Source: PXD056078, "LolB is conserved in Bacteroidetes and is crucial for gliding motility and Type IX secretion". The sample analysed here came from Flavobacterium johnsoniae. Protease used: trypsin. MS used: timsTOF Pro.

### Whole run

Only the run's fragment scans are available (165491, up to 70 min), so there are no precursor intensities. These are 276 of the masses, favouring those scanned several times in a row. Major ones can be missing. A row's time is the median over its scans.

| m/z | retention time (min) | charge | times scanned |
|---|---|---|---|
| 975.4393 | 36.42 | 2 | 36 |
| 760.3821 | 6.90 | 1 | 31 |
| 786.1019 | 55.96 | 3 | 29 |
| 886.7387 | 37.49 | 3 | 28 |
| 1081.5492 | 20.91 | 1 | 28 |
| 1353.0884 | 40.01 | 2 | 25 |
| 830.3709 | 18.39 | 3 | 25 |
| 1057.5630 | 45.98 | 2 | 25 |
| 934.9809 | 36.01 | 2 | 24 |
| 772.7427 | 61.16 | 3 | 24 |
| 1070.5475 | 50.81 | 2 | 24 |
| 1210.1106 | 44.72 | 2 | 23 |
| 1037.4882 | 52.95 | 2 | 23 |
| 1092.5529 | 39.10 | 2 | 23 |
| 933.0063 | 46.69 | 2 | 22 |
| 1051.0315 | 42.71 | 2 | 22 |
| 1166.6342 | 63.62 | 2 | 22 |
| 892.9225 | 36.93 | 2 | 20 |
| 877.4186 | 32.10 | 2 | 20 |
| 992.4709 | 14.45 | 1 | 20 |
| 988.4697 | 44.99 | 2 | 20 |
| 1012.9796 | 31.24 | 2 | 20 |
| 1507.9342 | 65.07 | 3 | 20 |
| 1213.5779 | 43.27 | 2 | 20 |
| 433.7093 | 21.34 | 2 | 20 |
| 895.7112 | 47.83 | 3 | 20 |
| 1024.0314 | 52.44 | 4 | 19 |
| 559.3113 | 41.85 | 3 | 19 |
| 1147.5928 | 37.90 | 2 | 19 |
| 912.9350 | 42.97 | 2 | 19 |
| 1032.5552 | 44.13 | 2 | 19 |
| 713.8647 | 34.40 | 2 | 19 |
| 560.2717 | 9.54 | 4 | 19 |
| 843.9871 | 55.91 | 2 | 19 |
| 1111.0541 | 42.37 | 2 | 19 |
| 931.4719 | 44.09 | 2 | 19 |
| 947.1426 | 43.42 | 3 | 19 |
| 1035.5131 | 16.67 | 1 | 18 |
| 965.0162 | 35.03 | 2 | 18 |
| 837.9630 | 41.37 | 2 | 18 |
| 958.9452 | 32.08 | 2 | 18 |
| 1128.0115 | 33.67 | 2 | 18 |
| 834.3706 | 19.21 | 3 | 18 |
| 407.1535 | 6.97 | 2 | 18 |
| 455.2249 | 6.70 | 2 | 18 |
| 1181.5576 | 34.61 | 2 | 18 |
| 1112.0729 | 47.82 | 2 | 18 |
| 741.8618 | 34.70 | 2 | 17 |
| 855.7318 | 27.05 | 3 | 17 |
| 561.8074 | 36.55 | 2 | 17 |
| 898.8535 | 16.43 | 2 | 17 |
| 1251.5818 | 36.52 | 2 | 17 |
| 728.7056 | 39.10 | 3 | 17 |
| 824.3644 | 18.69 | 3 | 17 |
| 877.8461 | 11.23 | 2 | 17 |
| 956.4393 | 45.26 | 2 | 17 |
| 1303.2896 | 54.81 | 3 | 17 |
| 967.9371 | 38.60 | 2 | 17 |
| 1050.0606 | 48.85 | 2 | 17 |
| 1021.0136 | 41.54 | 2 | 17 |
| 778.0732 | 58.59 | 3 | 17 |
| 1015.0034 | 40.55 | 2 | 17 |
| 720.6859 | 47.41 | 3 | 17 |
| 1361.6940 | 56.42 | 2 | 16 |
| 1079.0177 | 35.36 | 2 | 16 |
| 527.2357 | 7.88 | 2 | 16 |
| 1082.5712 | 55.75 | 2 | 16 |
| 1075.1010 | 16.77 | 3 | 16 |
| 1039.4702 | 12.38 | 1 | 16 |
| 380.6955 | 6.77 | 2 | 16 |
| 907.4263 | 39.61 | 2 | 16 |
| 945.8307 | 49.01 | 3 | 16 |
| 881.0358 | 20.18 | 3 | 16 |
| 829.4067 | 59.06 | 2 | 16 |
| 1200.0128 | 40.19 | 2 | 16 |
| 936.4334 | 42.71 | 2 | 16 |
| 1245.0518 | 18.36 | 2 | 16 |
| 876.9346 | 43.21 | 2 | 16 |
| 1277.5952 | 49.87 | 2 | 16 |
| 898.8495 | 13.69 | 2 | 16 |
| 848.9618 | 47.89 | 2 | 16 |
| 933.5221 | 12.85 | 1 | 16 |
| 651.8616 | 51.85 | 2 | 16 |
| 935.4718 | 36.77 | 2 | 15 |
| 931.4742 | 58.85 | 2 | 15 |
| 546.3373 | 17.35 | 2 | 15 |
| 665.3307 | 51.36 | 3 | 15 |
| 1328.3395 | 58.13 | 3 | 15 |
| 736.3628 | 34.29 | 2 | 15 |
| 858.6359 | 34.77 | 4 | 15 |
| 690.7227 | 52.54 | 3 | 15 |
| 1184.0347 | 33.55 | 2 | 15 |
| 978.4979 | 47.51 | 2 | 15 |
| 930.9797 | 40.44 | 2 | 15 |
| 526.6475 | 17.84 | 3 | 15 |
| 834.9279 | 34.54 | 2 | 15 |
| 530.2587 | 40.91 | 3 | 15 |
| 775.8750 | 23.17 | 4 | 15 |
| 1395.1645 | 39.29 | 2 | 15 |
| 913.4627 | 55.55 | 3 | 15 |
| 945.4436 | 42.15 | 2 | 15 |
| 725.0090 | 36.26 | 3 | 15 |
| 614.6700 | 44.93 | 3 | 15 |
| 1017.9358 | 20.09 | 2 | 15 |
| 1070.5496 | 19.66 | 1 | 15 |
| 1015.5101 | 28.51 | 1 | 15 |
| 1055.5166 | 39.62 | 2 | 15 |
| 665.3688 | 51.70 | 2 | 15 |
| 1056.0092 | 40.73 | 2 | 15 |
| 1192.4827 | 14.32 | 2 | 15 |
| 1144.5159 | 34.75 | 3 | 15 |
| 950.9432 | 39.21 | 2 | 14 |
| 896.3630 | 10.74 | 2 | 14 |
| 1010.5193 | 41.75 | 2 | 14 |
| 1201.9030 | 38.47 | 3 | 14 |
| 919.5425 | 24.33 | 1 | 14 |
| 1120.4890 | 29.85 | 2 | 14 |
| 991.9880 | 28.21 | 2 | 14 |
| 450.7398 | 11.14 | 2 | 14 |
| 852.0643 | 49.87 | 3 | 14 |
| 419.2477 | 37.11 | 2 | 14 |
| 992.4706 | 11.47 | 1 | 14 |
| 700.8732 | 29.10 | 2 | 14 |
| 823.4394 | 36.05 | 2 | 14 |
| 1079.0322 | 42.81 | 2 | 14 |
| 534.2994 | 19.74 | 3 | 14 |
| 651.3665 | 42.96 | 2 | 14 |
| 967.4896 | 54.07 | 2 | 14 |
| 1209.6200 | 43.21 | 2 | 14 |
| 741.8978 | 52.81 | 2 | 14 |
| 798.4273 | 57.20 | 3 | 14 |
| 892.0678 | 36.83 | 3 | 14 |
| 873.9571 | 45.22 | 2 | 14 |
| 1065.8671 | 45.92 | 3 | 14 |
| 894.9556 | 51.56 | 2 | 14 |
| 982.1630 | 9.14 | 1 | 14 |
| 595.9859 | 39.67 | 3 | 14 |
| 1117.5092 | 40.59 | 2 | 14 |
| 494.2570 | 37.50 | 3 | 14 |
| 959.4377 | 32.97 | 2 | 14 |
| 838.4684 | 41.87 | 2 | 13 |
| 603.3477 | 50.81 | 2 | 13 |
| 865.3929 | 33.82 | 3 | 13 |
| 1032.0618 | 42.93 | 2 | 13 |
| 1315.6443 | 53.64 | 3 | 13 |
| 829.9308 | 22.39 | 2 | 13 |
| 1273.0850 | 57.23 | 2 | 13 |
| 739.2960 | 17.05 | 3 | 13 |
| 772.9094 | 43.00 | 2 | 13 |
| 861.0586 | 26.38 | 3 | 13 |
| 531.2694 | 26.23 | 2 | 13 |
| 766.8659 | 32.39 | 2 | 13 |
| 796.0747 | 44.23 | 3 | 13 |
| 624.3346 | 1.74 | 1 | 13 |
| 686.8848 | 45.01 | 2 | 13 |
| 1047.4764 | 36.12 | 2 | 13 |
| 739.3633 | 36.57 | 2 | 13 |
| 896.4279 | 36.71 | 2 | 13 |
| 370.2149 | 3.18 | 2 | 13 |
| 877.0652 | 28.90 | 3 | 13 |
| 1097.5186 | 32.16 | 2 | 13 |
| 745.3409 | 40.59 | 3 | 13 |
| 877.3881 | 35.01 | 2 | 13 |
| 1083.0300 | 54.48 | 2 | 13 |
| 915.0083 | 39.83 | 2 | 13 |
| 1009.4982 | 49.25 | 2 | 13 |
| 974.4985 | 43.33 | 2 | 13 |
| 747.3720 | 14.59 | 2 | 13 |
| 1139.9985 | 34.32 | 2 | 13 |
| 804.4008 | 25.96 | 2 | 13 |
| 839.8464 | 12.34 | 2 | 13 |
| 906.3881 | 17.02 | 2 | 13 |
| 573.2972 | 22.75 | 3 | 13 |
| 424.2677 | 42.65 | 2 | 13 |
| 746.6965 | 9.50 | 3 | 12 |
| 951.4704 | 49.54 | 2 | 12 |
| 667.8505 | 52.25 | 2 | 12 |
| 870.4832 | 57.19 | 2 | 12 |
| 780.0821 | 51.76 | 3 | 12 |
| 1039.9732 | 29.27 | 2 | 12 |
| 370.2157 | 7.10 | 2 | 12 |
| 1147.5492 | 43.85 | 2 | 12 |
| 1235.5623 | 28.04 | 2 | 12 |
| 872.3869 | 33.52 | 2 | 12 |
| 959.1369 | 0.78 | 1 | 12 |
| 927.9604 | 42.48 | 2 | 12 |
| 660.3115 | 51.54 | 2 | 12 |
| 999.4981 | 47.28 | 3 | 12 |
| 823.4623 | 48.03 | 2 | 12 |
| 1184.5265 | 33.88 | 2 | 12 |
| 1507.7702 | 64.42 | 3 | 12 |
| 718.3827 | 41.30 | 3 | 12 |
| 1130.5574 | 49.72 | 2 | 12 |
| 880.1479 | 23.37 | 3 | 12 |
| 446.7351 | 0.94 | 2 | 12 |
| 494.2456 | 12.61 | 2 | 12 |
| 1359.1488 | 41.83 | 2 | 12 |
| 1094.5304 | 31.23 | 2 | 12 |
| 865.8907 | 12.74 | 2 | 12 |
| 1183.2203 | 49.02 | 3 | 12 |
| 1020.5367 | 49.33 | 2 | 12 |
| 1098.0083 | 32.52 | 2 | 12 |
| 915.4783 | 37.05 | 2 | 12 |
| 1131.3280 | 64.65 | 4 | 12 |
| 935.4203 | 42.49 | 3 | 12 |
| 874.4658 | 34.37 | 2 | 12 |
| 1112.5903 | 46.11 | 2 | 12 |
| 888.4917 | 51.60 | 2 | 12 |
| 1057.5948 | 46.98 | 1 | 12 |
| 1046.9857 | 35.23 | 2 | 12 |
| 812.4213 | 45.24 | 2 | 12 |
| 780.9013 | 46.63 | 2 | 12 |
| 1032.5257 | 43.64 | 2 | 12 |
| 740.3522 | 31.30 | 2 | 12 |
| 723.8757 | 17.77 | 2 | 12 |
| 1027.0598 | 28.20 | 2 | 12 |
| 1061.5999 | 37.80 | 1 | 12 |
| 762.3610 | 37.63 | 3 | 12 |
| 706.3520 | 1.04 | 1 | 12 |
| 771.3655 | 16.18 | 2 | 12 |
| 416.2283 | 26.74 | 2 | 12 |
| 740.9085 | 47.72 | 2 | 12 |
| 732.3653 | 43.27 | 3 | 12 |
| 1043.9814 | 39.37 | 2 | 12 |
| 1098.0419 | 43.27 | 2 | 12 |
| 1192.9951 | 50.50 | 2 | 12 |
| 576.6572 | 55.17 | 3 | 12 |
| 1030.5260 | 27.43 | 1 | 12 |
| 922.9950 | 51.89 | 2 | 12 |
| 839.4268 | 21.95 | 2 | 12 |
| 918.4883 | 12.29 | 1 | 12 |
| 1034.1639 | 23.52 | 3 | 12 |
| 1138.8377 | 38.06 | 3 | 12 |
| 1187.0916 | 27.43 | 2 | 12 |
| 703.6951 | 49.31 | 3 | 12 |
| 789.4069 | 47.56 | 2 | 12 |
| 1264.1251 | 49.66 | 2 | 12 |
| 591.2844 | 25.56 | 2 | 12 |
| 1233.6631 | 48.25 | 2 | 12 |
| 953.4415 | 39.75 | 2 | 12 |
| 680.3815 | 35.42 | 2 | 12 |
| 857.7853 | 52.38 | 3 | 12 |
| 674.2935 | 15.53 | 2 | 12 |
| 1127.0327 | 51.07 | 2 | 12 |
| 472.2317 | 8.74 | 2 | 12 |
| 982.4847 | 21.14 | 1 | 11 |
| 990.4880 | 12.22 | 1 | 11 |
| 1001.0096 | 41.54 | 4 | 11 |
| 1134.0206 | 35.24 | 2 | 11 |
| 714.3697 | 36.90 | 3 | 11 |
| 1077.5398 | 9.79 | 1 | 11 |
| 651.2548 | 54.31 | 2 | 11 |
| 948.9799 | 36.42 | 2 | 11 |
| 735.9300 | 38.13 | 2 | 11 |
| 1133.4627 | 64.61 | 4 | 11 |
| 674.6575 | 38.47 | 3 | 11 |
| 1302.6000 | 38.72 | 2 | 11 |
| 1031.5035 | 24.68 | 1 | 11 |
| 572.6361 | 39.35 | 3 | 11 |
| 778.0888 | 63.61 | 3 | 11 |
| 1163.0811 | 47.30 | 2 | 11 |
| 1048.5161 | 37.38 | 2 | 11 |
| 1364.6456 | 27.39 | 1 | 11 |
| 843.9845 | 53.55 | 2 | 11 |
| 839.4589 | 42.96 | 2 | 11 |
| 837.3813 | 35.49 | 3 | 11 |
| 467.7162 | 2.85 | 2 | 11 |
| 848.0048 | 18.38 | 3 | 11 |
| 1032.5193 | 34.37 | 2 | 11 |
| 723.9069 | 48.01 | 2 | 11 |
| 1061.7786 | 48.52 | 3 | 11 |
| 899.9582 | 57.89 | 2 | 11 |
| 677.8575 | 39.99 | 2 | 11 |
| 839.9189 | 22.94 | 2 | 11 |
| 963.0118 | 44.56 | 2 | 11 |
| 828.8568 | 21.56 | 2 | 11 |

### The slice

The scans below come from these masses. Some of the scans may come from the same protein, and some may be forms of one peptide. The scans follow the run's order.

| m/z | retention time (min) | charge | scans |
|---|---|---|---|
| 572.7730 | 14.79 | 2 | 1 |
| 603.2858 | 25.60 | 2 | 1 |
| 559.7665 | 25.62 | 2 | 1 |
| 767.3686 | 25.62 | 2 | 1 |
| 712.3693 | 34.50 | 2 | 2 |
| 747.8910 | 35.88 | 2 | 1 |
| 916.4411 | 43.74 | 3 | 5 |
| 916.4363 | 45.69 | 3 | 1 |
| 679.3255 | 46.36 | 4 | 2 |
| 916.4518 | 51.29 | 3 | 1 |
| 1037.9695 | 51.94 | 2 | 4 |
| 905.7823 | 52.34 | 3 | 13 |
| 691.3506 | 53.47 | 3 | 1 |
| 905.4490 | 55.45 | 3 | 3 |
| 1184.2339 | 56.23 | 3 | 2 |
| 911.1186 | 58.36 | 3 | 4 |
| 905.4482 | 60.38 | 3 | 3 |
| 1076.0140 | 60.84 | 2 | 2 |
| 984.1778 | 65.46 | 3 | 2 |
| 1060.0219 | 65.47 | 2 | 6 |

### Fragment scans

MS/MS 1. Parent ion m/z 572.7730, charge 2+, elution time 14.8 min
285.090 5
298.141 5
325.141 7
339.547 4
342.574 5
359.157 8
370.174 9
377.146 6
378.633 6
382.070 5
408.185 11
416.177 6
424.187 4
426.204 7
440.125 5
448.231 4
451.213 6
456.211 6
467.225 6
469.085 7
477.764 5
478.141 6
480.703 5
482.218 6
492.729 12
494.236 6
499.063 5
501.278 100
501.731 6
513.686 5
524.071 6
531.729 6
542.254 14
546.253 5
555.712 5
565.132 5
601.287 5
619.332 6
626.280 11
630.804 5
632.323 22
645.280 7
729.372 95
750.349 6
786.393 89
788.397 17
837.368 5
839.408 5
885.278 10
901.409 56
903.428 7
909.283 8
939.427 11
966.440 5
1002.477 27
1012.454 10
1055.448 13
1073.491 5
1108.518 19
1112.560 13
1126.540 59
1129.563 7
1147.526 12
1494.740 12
Assignments: 501.278 is y4, 632.323 is y5 +M, 729.372 is y6 +P, 786.393 is y7 +G, 901.409 is y8 +D, 451.213 is y8++, 1002.477 is y9 +T, 501.731 is y9++, 1073.491 is y10 +A, 359.157 is b4, 416.177 is b5 +G, 492.729 is y9-H2O++
Potential peptides: {"AATDGPMPQTR": 0.99}

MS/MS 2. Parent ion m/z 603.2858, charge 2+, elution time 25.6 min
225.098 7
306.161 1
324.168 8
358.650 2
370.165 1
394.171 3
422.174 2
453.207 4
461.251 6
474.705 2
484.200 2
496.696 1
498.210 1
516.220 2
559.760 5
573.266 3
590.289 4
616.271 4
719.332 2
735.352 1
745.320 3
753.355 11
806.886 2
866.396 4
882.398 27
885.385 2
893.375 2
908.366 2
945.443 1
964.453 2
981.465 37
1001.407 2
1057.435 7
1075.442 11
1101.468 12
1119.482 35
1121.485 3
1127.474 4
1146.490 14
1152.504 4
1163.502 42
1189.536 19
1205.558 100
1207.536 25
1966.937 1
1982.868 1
Assignments: 461.251 is y4, 590.289 is y5 +E, 753.355 is y6 +Y, 882.398 is y7 +E, 981.465 is y8 +V, 559.760 is y9++ +H, 225.098 is b2 +SH, 324.168 is b3 +V, 453.207 is b4 +E, 616.271 is b5 +Y, 745.320 is b6 +E, 516.220 is b9++ +TAN, 573.266 is y5-NH3, 735.352 is y6-H2O, 964.453 is y8-NH3, 306.161 is b3-H2O, 1205.558 is prec
Potential peptides: {"SHVEYETANR": 0.99}

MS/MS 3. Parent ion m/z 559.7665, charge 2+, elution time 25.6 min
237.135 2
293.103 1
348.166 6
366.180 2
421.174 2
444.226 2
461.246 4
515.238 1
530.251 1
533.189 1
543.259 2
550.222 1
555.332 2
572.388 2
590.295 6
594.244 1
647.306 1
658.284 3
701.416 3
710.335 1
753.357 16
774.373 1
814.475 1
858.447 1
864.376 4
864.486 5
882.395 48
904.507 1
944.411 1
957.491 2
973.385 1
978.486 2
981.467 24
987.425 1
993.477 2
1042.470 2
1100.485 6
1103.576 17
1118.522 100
Compared with scan 2, this peptide measures about 87.04 Da lighter. Shared peaks include that scan's y4, y5, y6, y7 and y8. Moved by the same mass: that scan's b3 to 237.135 (b2 here), b6 to 658.284 (b5 here).
Assignments: 461.246 is y4, 590.295 is y5 +E, 753.357 is y6 +Y, 882.395 is y7 +E, 981.467 is y8 +V, 237.135 is b2 +HV, 366.180 is b3 +E, 658.284 is b5 +YE, 944.411 is b8 +TAN, 444.226 is y4-NH3, 864.376 is y7-H2O, 348.166 is b3-H2O, 1118.522 is prec
Potential peptides: {"HVEYETANR": 0.99}

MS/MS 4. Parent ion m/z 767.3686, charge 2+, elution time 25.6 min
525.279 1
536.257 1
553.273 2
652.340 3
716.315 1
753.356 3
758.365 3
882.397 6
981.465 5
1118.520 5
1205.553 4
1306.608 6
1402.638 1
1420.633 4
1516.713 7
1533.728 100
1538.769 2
Compared with scan 2, the neutral mass is about 328.17 Da heavier. Shared peaks include that scan's y6, y7 and y8. Moved by the same mass: scan 2's b2 to 553.273 (b5 here), b3 to 652.340 (b6 here).
Assignments: 753.356 is y6, 882.397 is y7 +E, 981.465 is y8 +V, 1118.520 is y9 +H, 1205.553 is y10 +S, 1306.608 is y11 +T, 1420.633 is y12 +N, 553.273 is b5, 652.340 is b6 +V, 1402.638 is y12-H2O, 525.279 is a5, 758.365 is prec-H2O++, 1533.728 is prec
Potential peptides: {"INTSHVEYETANR": 0.99}

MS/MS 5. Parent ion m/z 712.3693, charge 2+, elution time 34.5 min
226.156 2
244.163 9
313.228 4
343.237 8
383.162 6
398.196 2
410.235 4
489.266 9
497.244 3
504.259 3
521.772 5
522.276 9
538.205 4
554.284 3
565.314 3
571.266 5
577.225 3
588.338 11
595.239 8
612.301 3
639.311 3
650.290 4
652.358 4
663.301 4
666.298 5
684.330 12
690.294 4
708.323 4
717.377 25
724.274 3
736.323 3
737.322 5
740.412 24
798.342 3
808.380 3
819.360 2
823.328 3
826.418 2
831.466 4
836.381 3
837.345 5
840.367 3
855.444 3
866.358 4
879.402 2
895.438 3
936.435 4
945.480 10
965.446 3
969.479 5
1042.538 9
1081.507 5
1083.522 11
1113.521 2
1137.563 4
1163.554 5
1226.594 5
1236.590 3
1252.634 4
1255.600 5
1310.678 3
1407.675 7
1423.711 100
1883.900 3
Assignments: 244.163 is y2 +PK, 343.237 is y3 +V, 740.412 is y6 +PNW, 855.444 is y7 +D, 969.479 is y8 +N, 1083.522 is y9 +N, 684.330 is b7, 895.438 is b9 +PN, 1081.507 is b10 +W, 226.156 is y2-H2O, 1236.590 is y11-NH3, 1163.554 is b11-NH3
Potential peptides: {"LGGLNNDPNWVPK": 0.99}

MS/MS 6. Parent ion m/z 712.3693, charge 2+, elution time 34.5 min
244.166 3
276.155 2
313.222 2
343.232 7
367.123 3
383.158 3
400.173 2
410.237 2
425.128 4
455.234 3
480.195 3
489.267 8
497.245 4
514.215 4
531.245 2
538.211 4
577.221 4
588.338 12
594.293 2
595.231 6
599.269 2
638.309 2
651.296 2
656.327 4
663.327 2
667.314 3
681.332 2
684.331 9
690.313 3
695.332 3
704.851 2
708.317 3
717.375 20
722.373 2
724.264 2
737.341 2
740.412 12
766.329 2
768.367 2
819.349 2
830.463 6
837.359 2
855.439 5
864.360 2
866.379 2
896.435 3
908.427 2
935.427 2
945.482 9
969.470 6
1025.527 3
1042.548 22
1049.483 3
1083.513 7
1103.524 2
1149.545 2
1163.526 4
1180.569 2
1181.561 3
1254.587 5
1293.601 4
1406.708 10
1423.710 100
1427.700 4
Same precursor as scan 5 and at about the same time. Recurring here: that scan's b7, y2, y3, y6, y7, y8 and y9.
Assignments: 244.166 is y2 +PK, 343.232 is y3 +V, 740.412 is y6 +PNW, 855.439 is y7 +D, 969.470 is y8 +N, 1083.513 is y9 +N, 684.331 is b7, 1180.569 is b11, 1293.601 is y12-NH3, 667.314 is b7-NH3, 1163.526 is b11-NH3
Potential peptides: {"LGGLNNDPNWVPK": 0.99}

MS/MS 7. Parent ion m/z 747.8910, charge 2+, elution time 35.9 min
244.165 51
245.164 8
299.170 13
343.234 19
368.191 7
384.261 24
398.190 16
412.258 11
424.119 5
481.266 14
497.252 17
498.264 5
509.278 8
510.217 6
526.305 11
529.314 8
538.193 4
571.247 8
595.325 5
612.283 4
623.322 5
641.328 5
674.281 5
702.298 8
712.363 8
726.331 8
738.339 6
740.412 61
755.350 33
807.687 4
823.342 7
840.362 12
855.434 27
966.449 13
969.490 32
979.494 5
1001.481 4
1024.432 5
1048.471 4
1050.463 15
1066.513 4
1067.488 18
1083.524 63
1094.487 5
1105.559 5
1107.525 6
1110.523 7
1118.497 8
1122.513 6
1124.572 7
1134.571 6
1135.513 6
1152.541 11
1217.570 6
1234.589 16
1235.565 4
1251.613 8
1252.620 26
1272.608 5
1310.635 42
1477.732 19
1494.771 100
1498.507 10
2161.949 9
Relative to scan 5, this peptide measures about 71.04 Da heavier. Shared peaks include scan 5's y2, y3, y6, y7, y8 and y9. Moved by the same mass: scan 5's b10 to 1152.541 (b11 here).
Assignments: 244.165 is y2 +PK, 343.234 is y3 +V, 529.314 is y4 +W, 740.412 is y6 +PN, 855.434 is y7 +D, 969.490 is y8 +N, 1083.524 is y9 +N, 1310.635 is y12 +GGL, 712.363 is y13++ +L, 299.170 is b4, 412.258 is b5 +L, 526.305 is b6 +N, 966.449 is b10, 1152.541 is b11 +W, 1251.613 is b12 +V, 1066.513 is y9-NH3, 509.278 is b6-NH3, 623.322 is b7-NH3, 738.339 is b8-NH3, 1135.513 is b11-NH3, 1234.589 is b12-NH3, 384.261 is a5, 1494.771 is prec, 497.252 is int(PNWV)
Potential peptides: {"ALGGLNNDPNWVPK": 0.99}

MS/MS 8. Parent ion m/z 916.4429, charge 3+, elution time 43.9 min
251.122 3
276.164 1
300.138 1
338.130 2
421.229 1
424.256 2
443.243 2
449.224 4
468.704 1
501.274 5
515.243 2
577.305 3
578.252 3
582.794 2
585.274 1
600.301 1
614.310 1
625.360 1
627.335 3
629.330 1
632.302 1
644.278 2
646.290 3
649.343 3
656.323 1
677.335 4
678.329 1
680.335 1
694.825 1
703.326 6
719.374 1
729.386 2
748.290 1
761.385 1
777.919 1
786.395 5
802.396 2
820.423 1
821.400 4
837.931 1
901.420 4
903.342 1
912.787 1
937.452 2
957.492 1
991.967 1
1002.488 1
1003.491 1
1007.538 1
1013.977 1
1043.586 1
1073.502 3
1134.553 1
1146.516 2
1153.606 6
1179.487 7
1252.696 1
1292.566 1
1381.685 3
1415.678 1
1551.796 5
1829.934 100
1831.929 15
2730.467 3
Compared with scan 1, the neutral mass is about 1602.78 Da heavier. Shared peaks include that scan's y4, y7, y8 and y10.
Assignments: 276.164 is y2 +TR, 501.274 is y4 +PQ, 786.395 is y7 +GPM, 901.420 is y8 +D, 1073.502 is y10 +AT, 1179.487 is b12, 1292.566 is b13 +I, 614.310 is y5-H2O, 719.374 is y14-H2O++, 1551.796 is y15-NH3, 1134.553 is y23-H2O++, 644.278 is b7-NH3
Potential peptides: {"NM[+15.9949]VTGAAQM[+15.9949]DGAILVVAATDGPMPQTR": 0.90}
Probable co-eluting peptide: FMGIEVPVHTGAEMLAK (2+), giving 449.224 is b4, 677.335 is b6, 820.423 is y8, 1153.606 is y11

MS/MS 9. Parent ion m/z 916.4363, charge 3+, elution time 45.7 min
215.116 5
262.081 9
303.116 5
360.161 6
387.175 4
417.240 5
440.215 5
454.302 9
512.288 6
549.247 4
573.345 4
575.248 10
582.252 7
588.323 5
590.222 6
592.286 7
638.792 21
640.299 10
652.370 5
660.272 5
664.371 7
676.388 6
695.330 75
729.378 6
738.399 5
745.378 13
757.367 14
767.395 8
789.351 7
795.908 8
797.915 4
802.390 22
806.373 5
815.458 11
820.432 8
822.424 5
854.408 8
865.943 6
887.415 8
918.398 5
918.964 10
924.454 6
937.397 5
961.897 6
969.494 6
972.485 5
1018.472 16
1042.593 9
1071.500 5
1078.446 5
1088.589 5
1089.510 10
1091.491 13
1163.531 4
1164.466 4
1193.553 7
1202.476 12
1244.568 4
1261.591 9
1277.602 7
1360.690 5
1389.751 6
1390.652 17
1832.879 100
Assignments: 745.378 is y6, 802.390 is y7 +G, 1018.472 is y9 +TD, 1089.510 is y10 +A, 262.081 is b2 +NM[+15.9949], 789.351 is b8, 738.399 is y7-CH4SO, 1071.500 is y10-H2O
Potential peptides: {"NM[+15.9949]VTGAAQMDGAILVVAATDGPM[+15.9949]PQTR": 0.55, "NMVTGAAQM[+15.9949]DGAILVVAATDGPM[+15.9949]PQTR": 0.05, "something else": 0.40}
The peaks do not settle the modification site.

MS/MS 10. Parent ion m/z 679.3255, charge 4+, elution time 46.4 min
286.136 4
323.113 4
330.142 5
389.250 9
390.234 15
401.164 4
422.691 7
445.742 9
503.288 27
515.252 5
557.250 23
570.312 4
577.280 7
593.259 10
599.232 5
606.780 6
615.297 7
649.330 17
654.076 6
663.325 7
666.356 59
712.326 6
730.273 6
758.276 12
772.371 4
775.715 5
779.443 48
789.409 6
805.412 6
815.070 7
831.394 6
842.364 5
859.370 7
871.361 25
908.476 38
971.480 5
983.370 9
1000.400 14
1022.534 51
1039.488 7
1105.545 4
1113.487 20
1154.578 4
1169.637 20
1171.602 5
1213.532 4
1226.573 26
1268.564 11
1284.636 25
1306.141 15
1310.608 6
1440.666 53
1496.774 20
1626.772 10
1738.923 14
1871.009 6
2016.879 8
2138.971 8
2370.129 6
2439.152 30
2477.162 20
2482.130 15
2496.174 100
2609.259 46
Assignments: -
Potential peptides: no peptide assigned

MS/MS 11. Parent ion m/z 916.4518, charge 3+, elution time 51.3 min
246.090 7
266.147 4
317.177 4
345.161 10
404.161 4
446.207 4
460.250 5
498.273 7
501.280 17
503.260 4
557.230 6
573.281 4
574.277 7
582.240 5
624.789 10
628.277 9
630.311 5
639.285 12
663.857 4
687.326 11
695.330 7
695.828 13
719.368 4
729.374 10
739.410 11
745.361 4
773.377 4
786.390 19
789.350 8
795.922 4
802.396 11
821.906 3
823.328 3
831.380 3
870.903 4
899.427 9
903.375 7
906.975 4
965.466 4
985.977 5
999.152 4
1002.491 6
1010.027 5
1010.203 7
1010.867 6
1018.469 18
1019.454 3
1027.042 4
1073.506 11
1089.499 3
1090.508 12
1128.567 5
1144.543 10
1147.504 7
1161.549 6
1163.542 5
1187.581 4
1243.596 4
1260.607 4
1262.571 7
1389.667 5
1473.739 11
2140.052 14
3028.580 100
Assignments: 501.280 is y4, 745.361 is y6 +PM[+15.9949], 802.396 is y7 +G, 1018.469 is y9 +TD, 1089.499 is y10 +A, 630.311 is y12++ +VA, 246.090 is b2 +NM, 345.161 is b3 +V, 446.207 is b4 +T, 1389.667 is b14, 557.230 is b6-NH3, 628.277 is b7-NH3, 903.375 is b9-NH3
Potential peptides: {"NMVTGAAQM[+15.9949]DGAILVVAATDGPM[+15.9949]PQTR": 0.90}

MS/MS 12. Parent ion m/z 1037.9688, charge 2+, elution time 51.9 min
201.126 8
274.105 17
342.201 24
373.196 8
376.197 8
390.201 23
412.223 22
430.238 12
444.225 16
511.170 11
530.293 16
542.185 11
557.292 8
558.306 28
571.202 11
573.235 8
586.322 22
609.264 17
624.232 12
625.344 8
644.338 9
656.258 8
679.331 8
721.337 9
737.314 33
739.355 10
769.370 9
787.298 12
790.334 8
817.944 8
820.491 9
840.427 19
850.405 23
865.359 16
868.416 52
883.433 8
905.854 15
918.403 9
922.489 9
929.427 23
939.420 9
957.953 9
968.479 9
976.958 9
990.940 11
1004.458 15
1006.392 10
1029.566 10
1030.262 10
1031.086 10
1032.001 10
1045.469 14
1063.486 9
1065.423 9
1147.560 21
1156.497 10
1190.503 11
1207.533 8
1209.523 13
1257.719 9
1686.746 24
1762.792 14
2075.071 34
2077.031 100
Assignments: 390.201 is y4, 586.322 is y6 +PV, 929.427 is y10, 1207.533 is y12 +YD, 342.201 is b3 +DLL, 739.355 is b6 +SFY, 868.416 is b7 +E, 274.105 is y3-NH3, 1190.503 is y12-NH3, 850.405 is b7-H2O, 201.126 is a2, 571.202 is int(YEYD)
Potential peptides: {"DLLSFYEYDGDNGPVVQGS": 0.85, "something else": 0.15}

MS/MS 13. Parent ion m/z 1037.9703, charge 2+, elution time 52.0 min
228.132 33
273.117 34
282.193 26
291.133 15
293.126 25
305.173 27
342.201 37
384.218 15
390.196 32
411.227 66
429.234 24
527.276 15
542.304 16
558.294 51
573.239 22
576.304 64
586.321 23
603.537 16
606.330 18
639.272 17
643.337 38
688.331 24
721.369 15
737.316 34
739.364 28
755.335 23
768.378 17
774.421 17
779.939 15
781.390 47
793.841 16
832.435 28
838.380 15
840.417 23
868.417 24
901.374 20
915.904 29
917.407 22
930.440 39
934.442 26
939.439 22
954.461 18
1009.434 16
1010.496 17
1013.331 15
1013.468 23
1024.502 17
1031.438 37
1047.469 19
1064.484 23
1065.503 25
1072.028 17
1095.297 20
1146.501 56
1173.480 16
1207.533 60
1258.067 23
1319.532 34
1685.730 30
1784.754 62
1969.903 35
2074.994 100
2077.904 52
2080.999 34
The same precursor as scan 12 and at about the same time. The peaks in common include scan 12's b3, b6, b7, y4, y6 and y12.
Assignments: 291.133 is y3 +QGS, 390.196 is y4 +V, 586.321 is y6 +PV, 643.337 is y7 +G, 1207.533 is y12, 342.201 is b3 +DLL, 429.234 is b4 +S, 576.304 is b5 +F, 739.364 is b6 +Y, 868.417 is b7 +E, 1146.501 is b9 +YD, 1685.730 is b15, 1969.903 is b18 +VQG, 273.117 is y3-H2O, 1319.532 is y13-NH3, 411.227 is b4-H2O, 558.294 is b5-H2O, 721.369 is b6-H2O, 1013.468 is b8-H2O, 840.417 is a7
Potential peptides: {"DLLSFYEYDGDNGPVVQGS": 0.99}

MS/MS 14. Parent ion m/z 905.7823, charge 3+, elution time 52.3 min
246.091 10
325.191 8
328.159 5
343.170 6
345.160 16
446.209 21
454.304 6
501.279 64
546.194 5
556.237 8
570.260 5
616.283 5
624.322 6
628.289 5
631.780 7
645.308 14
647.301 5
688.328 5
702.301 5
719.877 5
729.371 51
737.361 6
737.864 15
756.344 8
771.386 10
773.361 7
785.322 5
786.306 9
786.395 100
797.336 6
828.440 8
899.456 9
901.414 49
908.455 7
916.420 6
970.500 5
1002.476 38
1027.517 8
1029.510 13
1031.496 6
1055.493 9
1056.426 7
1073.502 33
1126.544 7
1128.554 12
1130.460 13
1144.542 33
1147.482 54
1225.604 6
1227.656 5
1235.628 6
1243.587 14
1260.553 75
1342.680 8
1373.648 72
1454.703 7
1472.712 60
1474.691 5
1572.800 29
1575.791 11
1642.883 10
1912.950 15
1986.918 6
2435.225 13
Relative to scan 8, the neutral mass is about 31.98 Da lighter. The peaks in common include scan 8's y4, y7, y8 and y10. Moved by the same mass: that scan's b12 to 1147.482.
Assignments: 501.279 is y4, 729.371 is y6 +PM, 786.395 is y7 +G, 901.414 is y8 +D, 1002.476 is y9 +T, 1073.502 is y10 +A, 1144.542 is y11 +A, 1342.680 is y13 +VV, 1235.628 is y25++, 246.091 is b2 +NM, 345.160 is b3 +V, 446.209 is b4 +T, 645.308 is b7 +GAA, 773.361 is b8 +Q, 1147.482 is b12, 1260.553 is b13 +I, 1373.648 is b14 +L, 1472.712 is b15 +V, 1055.493 is y10-H2O, 1126.544 is y11-H2O, 1225.604 is y12-H2O, 719.877 is y14-NH3++, 1027.517 is y20-NH3++, 756.344 is b8-NH3, 1130.460 is b12-NH3, 1454.703 is b15-H2O, 328.159 is int(GAAQ)
Potential peptides: {"NMVTGAAQMDGAILVVAATDGPMPQTR": 0.99}

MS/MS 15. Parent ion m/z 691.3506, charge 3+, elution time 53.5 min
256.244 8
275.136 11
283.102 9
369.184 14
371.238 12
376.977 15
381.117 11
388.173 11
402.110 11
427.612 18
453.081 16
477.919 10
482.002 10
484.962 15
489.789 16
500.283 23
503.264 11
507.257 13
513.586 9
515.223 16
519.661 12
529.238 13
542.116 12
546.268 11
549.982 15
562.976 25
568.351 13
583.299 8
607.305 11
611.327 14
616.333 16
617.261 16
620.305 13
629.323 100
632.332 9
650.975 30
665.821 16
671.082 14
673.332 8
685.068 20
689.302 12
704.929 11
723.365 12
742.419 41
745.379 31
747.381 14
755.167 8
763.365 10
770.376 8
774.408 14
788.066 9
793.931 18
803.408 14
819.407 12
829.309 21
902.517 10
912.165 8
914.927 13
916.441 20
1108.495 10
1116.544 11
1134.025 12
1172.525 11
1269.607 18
Assignments: 371.238 is y3 +PVR, 500.283 is y4 +E, 629.323 is y5 +E, 742.419 is y6 +I, 616.333 is b5, 745.379 is b6 +E, 620.305 is y10-NH3++, 914.927 is y15-NH3++, 515.223 is int(VDNW), 529.238 is int(DNWI)
Potential peptides: {"IIELM[+15.9949]EAVDNWIEEPVR": 0.90}

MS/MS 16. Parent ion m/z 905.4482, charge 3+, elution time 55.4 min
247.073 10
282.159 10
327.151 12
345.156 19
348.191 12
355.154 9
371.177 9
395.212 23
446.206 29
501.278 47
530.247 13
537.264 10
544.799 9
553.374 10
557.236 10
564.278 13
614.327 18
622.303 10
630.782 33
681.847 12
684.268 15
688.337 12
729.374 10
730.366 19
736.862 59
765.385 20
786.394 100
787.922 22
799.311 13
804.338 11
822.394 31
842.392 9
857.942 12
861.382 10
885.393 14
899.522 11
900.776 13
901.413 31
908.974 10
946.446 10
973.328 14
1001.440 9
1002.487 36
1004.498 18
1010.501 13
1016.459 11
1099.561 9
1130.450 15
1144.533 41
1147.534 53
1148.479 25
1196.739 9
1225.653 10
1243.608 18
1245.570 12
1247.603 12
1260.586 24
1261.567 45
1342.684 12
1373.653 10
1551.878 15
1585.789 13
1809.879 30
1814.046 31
Assignments: -
Potential peptides: not identified

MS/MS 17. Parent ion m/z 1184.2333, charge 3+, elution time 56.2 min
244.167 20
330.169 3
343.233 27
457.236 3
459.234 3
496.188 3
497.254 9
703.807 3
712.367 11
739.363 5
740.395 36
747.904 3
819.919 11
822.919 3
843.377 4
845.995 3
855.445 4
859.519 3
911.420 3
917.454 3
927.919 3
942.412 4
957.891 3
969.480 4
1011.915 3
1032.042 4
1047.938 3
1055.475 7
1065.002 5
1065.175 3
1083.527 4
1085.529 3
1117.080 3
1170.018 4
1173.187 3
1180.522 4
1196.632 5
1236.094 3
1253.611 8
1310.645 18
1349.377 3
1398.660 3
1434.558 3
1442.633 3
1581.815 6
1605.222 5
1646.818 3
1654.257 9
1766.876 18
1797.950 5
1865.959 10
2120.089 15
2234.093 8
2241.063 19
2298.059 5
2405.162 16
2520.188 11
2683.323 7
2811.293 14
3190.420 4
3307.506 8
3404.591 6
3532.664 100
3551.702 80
Relative to scan 13, the neutral mass is about 1475.75 Da heavier. Recurring here: that scan's b6. Moved by the same mass: that scan's y3 to 1766.876 (y17 here), y4 to 1865.959 (y18 here), y12 to 2683.323 (y26 here).
Assignments: 244.167 is y2 +PK, 343.233 is y3 +V, 740.395 is y6 +PNW, 855.445 is y7 +D, 969.480 is y8 +N, 1083.527 is y9 +N, 1253.611 is y11 +GL, 1310.645 is y12 +G, 712.367 is y13++ +L, 1581.815 is y15 +SA, 819.919 is y16++ +G, 1766.876 is y17 +Q, 1865.959 is y18 +V, 1117.080 is y22++, 2405.162 is y24 +GD, 2520.188 is y25 +D, 2683.323 is y26 +Y, 1605.222 is y30++, 739.363 is b6, 2241.063 is b21, 2298.059 is b22 +G, 2811.293 is b27, 3307.506 is b31, 3404.591 is b32 +P, 3190.420 is b30-H2O, 497.254 is int(PNWV)
Potential peptides: {"DLLSFYEYDGDNGPVVQGSALGGLNNDPNWVPK": 0.99}

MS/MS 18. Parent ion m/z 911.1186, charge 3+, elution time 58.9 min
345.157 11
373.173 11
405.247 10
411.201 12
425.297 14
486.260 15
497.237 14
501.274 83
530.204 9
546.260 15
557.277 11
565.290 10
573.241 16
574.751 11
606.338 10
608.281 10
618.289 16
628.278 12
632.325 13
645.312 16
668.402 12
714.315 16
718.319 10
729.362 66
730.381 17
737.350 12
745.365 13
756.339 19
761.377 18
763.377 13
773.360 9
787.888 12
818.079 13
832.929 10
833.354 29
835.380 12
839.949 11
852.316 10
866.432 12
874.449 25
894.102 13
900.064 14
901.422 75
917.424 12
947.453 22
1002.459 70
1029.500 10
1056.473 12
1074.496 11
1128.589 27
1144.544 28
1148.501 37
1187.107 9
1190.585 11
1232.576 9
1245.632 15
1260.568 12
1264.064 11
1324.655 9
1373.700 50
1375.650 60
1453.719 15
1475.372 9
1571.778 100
Against scan 11, the neutral mass is about 16.00 Da lighter. The peaks in common include scan 11's b3 and y4. Shifted by that mass: that scan's y6 to 729.362, y9 to 1002.459.
Assignments: 501.274 is y4, 632.325 is y5 +M, 729.362 is y6 +P, 901.422 is y8 +DG, 1002.459 is y9 +T, 1144.544 is y11 +AA, 345.157 is b3 +NMV, 645.312 is b7, 773.360 is b8 +Q, 1056.473 is y10-NH3, 1324.655 is y13-H2O, 839.949 is y17-H2O++, 628.278 is b7-NH3, 756.339 is b8-NH3, 745.365 is a8
Potential peptides: {"NMVTGAAQM[+15.9949]DGAILVVAATDGPMPQTR": 0.90}

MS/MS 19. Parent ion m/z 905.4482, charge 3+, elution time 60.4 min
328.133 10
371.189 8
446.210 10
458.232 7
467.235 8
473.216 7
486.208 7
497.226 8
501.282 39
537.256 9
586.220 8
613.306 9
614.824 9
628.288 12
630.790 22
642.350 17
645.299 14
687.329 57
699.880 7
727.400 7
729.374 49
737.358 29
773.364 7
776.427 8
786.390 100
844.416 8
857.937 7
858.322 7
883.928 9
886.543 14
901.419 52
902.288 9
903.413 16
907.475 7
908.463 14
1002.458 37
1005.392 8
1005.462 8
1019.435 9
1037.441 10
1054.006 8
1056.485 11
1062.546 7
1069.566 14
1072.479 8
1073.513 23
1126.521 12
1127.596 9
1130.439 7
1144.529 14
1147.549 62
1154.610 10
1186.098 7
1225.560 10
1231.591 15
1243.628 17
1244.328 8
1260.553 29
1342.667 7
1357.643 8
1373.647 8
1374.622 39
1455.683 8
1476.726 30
Assignments: -
Potential peptides: unassigned

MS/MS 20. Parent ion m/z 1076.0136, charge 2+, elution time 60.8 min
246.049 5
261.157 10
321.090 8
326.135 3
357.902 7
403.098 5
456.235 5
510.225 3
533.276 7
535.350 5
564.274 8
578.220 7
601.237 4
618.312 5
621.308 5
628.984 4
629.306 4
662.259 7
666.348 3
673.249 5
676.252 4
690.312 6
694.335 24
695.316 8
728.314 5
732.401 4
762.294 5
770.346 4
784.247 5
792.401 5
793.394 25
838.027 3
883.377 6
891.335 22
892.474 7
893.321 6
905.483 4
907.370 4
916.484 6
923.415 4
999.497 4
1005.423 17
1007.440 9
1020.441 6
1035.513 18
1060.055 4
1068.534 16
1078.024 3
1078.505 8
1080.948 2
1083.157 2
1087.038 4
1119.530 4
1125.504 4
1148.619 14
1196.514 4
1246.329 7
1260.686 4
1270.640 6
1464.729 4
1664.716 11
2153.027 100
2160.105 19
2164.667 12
Assignments: 564.274 is y4, 792.401 is y6 +VE, 905.483 is y7 +L, 1260.686 is y10 +LLE, 762.294 is b7, 891.335 is b8 +E, 673.249 is b6-H2O
Potential peptides: {"VDM[+15.9949]VDDAELLELVEM[+15.9949]EIR": 0.90}

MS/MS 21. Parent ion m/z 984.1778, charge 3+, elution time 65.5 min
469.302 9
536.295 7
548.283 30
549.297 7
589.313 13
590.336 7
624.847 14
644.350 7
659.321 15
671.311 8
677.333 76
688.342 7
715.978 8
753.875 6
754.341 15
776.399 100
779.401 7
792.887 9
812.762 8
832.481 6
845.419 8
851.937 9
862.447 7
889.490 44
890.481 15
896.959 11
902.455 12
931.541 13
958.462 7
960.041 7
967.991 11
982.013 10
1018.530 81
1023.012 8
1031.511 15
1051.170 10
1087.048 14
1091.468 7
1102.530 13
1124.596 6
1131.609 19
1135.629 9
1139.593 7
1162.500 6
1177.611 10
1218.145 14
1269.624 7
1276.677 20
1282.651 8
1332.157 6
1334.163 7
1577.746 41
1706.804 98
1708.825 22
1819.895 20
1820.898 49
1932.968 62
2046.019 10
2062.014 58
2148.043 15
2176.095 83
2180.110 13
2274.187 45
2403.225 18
Assignments: 548.283 is y4, 677.333 is y5 +E, 776.399 is y6 +V, 889.490 is y7 +L, 1018.530 is y8 +E, 1131.609 is y9 +L, 590.336 is b5, 832.481 is b7 +NK, 931.541 is b8 +V, 1177.611 is b10 +DM, 589.313 is b10++, 1276.677 is b11 +V, 753.875 is b13++ +DD, 1577.746 is b14 +A, 1706.804 is b15 +E, 1819.895 is b16 +L, 1932.968 is b17 +L, 2062.014 is b18 +E, 1031.511 is b18++, 2274.187 is b20 +LV, 2403.225 is b21 +E, 1332.157 is b23++ +ME, 659.321 is y5-H2O, 958.462 is b17-NH3++, 1023.012 is b18-NH3++, 469.302 is int(LLEL)
Potential peptides: {"IVVFMNKVDMVDDAELLELVEMEIR": 0.99}

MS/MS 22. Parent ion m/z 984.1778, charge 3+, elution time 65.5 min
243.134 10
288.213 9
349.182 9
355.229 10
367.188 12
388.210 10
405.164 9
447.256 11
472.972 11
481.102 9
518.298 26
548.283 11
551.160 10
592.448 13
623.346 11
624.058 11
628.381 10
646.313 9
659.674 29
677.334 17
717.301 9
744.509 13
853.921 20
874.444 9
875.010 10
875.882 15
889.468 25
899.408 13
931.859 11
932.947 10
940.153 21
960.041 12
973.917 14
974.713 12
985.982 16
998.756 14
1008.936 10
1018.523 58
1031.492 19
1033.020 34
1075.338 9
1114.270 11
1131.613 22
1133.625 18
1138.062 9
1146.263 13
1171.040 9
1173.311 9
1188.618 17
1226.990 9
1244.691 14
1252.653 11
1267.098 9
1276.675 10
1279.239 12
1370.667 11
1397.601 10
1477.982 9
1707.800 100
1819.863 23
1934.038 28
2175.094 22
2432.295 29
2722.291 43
The same precursor as scan 21 and at about the same time. The peaks in common include scan 21's b11, b16, y4, y5, y8 and y9.
Assignments: 548.283 is y4, 677.334 is y5 +E, 889.468 is y7 +LV, 1018.523 is y8 +E, 1131.613 is y9 +L, 1244.691 is y10 +L, 1276.675 is b11, 853.921 is b15++, 1819.863 is b16 +L, 2175.094 is b19 +LEL
Potential peptides: {"IVVFMNKVDMVDDAELLELVEMEIR": 0.90}

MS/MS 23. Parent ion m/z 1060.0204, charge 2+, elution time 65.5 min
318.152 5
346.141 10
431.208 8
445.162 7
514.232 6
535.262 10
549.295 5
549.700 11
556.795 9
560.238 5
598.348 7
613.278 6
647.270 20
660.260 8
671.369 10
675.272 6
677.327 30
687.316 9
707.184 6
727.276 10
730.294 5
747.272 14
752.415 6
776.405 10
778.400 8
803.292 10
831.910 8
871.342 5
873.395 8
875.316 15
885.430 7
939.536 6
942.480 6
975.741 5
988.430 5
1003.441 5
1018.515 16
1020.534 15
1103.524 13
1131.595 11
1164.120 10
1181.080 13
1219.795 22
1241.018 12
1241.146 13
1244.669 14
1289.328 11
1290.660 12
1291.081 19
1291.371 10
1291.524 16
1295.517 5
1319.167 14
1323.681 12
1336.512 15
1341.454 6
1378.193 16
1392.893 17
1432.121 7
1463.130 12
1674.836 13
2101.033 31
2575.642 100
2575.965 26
Relative to scan 21, this peptide measures about 831.49 Da lighter. Recurring here: that scan's y5, y6, y8 and y9. Shifted by that mass: scan 21's b16 to 988.430 (b9 here).
Assignments: 677.327 is y5, 776.405 is y6 +V, 1018.515 is y8 +EL, 1131.595 is y9 +L, 1244.669 is y10 +L, 1674.836 is y14, 346.141 is b3 +VDM, 560.238 is b5 +VD, 675.272 is b6 +D, 988.430 is b9 +AEL, 318.152 is a3, 647.270 is a6
Potential peptides: {"VDMVDDAELLELVEMEIR": 0.99}

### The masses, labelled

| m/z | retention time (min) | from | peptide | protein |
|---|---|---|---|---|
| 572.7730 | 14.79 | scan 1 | AATDGPMPQTR | tuf |
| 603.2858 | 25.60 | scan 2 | SHVEYETANR | tuf |
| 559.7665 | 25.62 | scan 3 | HVEYETANR | tuf |
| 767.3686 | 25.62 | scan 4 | INTSHVEYETANR | tuf |
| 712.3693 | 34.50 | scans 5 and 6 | LGGLNNDPNWVPK | tuf |
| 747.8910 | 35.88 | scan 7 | ALGGLNNDPNWVPK | tuf |
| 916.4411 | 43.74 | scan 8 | NM[+15.9949]VTGAAQM[+15.9949]DGAILVVAATDGPMPQTR | tuf |
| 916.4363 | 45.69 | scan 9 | NM[+15.9949]VTGAAQMDGAILVVAATDGPM[+15.9949]PQTR (uncertain) | tuf, if the peptide is right |
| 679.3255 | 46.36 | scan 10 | unassigned | - |
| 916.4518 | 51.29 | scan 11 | NMVTGAAQM[+15.9949]DGAILVVAATDGPM[+15.9949]PQTR | tuf |
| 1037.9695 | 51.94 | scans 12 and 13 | DLLSFYEYDGDNGPVVQGS | tuf |
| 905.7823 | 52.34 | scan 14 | NMVTGAAQMDGAILVVAATDGPMPQTR | tuf |
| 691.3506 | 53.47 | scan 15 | IIELM[+15.9949]EAVDNWIEEPVR | tuf |
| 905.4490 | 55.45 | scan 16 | unassigned | - |
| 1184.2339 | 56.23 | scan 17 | DLLSFYEYDGDNGPVVQGSALGGLNNDPNWVPK | tuf |
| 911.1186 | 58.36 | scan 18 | NMVTGAAQM[+15.9949]DGAILVVAATDGPMPQTR | tuf |
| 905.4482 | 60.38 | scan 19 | unassigned | - |
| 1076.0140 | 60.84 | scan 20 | VDM[+15.9949]VDDAELLELVEM[+15.9949]EIR | tuf |
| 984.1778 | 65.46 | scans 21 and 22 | IVVFMNKVDMVDDAELLELVEMEIR | tuf |
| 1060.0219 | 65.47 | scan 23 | VDMVDDAELLELVEMEIR | tuf |

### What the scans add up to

- Scans 1, 2, 3, 4, 5, 6, 7, 8, 11, 12, 13, 14, 15, 17, 18, 20, 21, 22 and 23: 12 peptides of Elongation factor Tu (tuf, A5FIJ9). These scans cover residues 63-75, 91-117 and 131-205 of its 395 residues. Scan 9 may belong here too.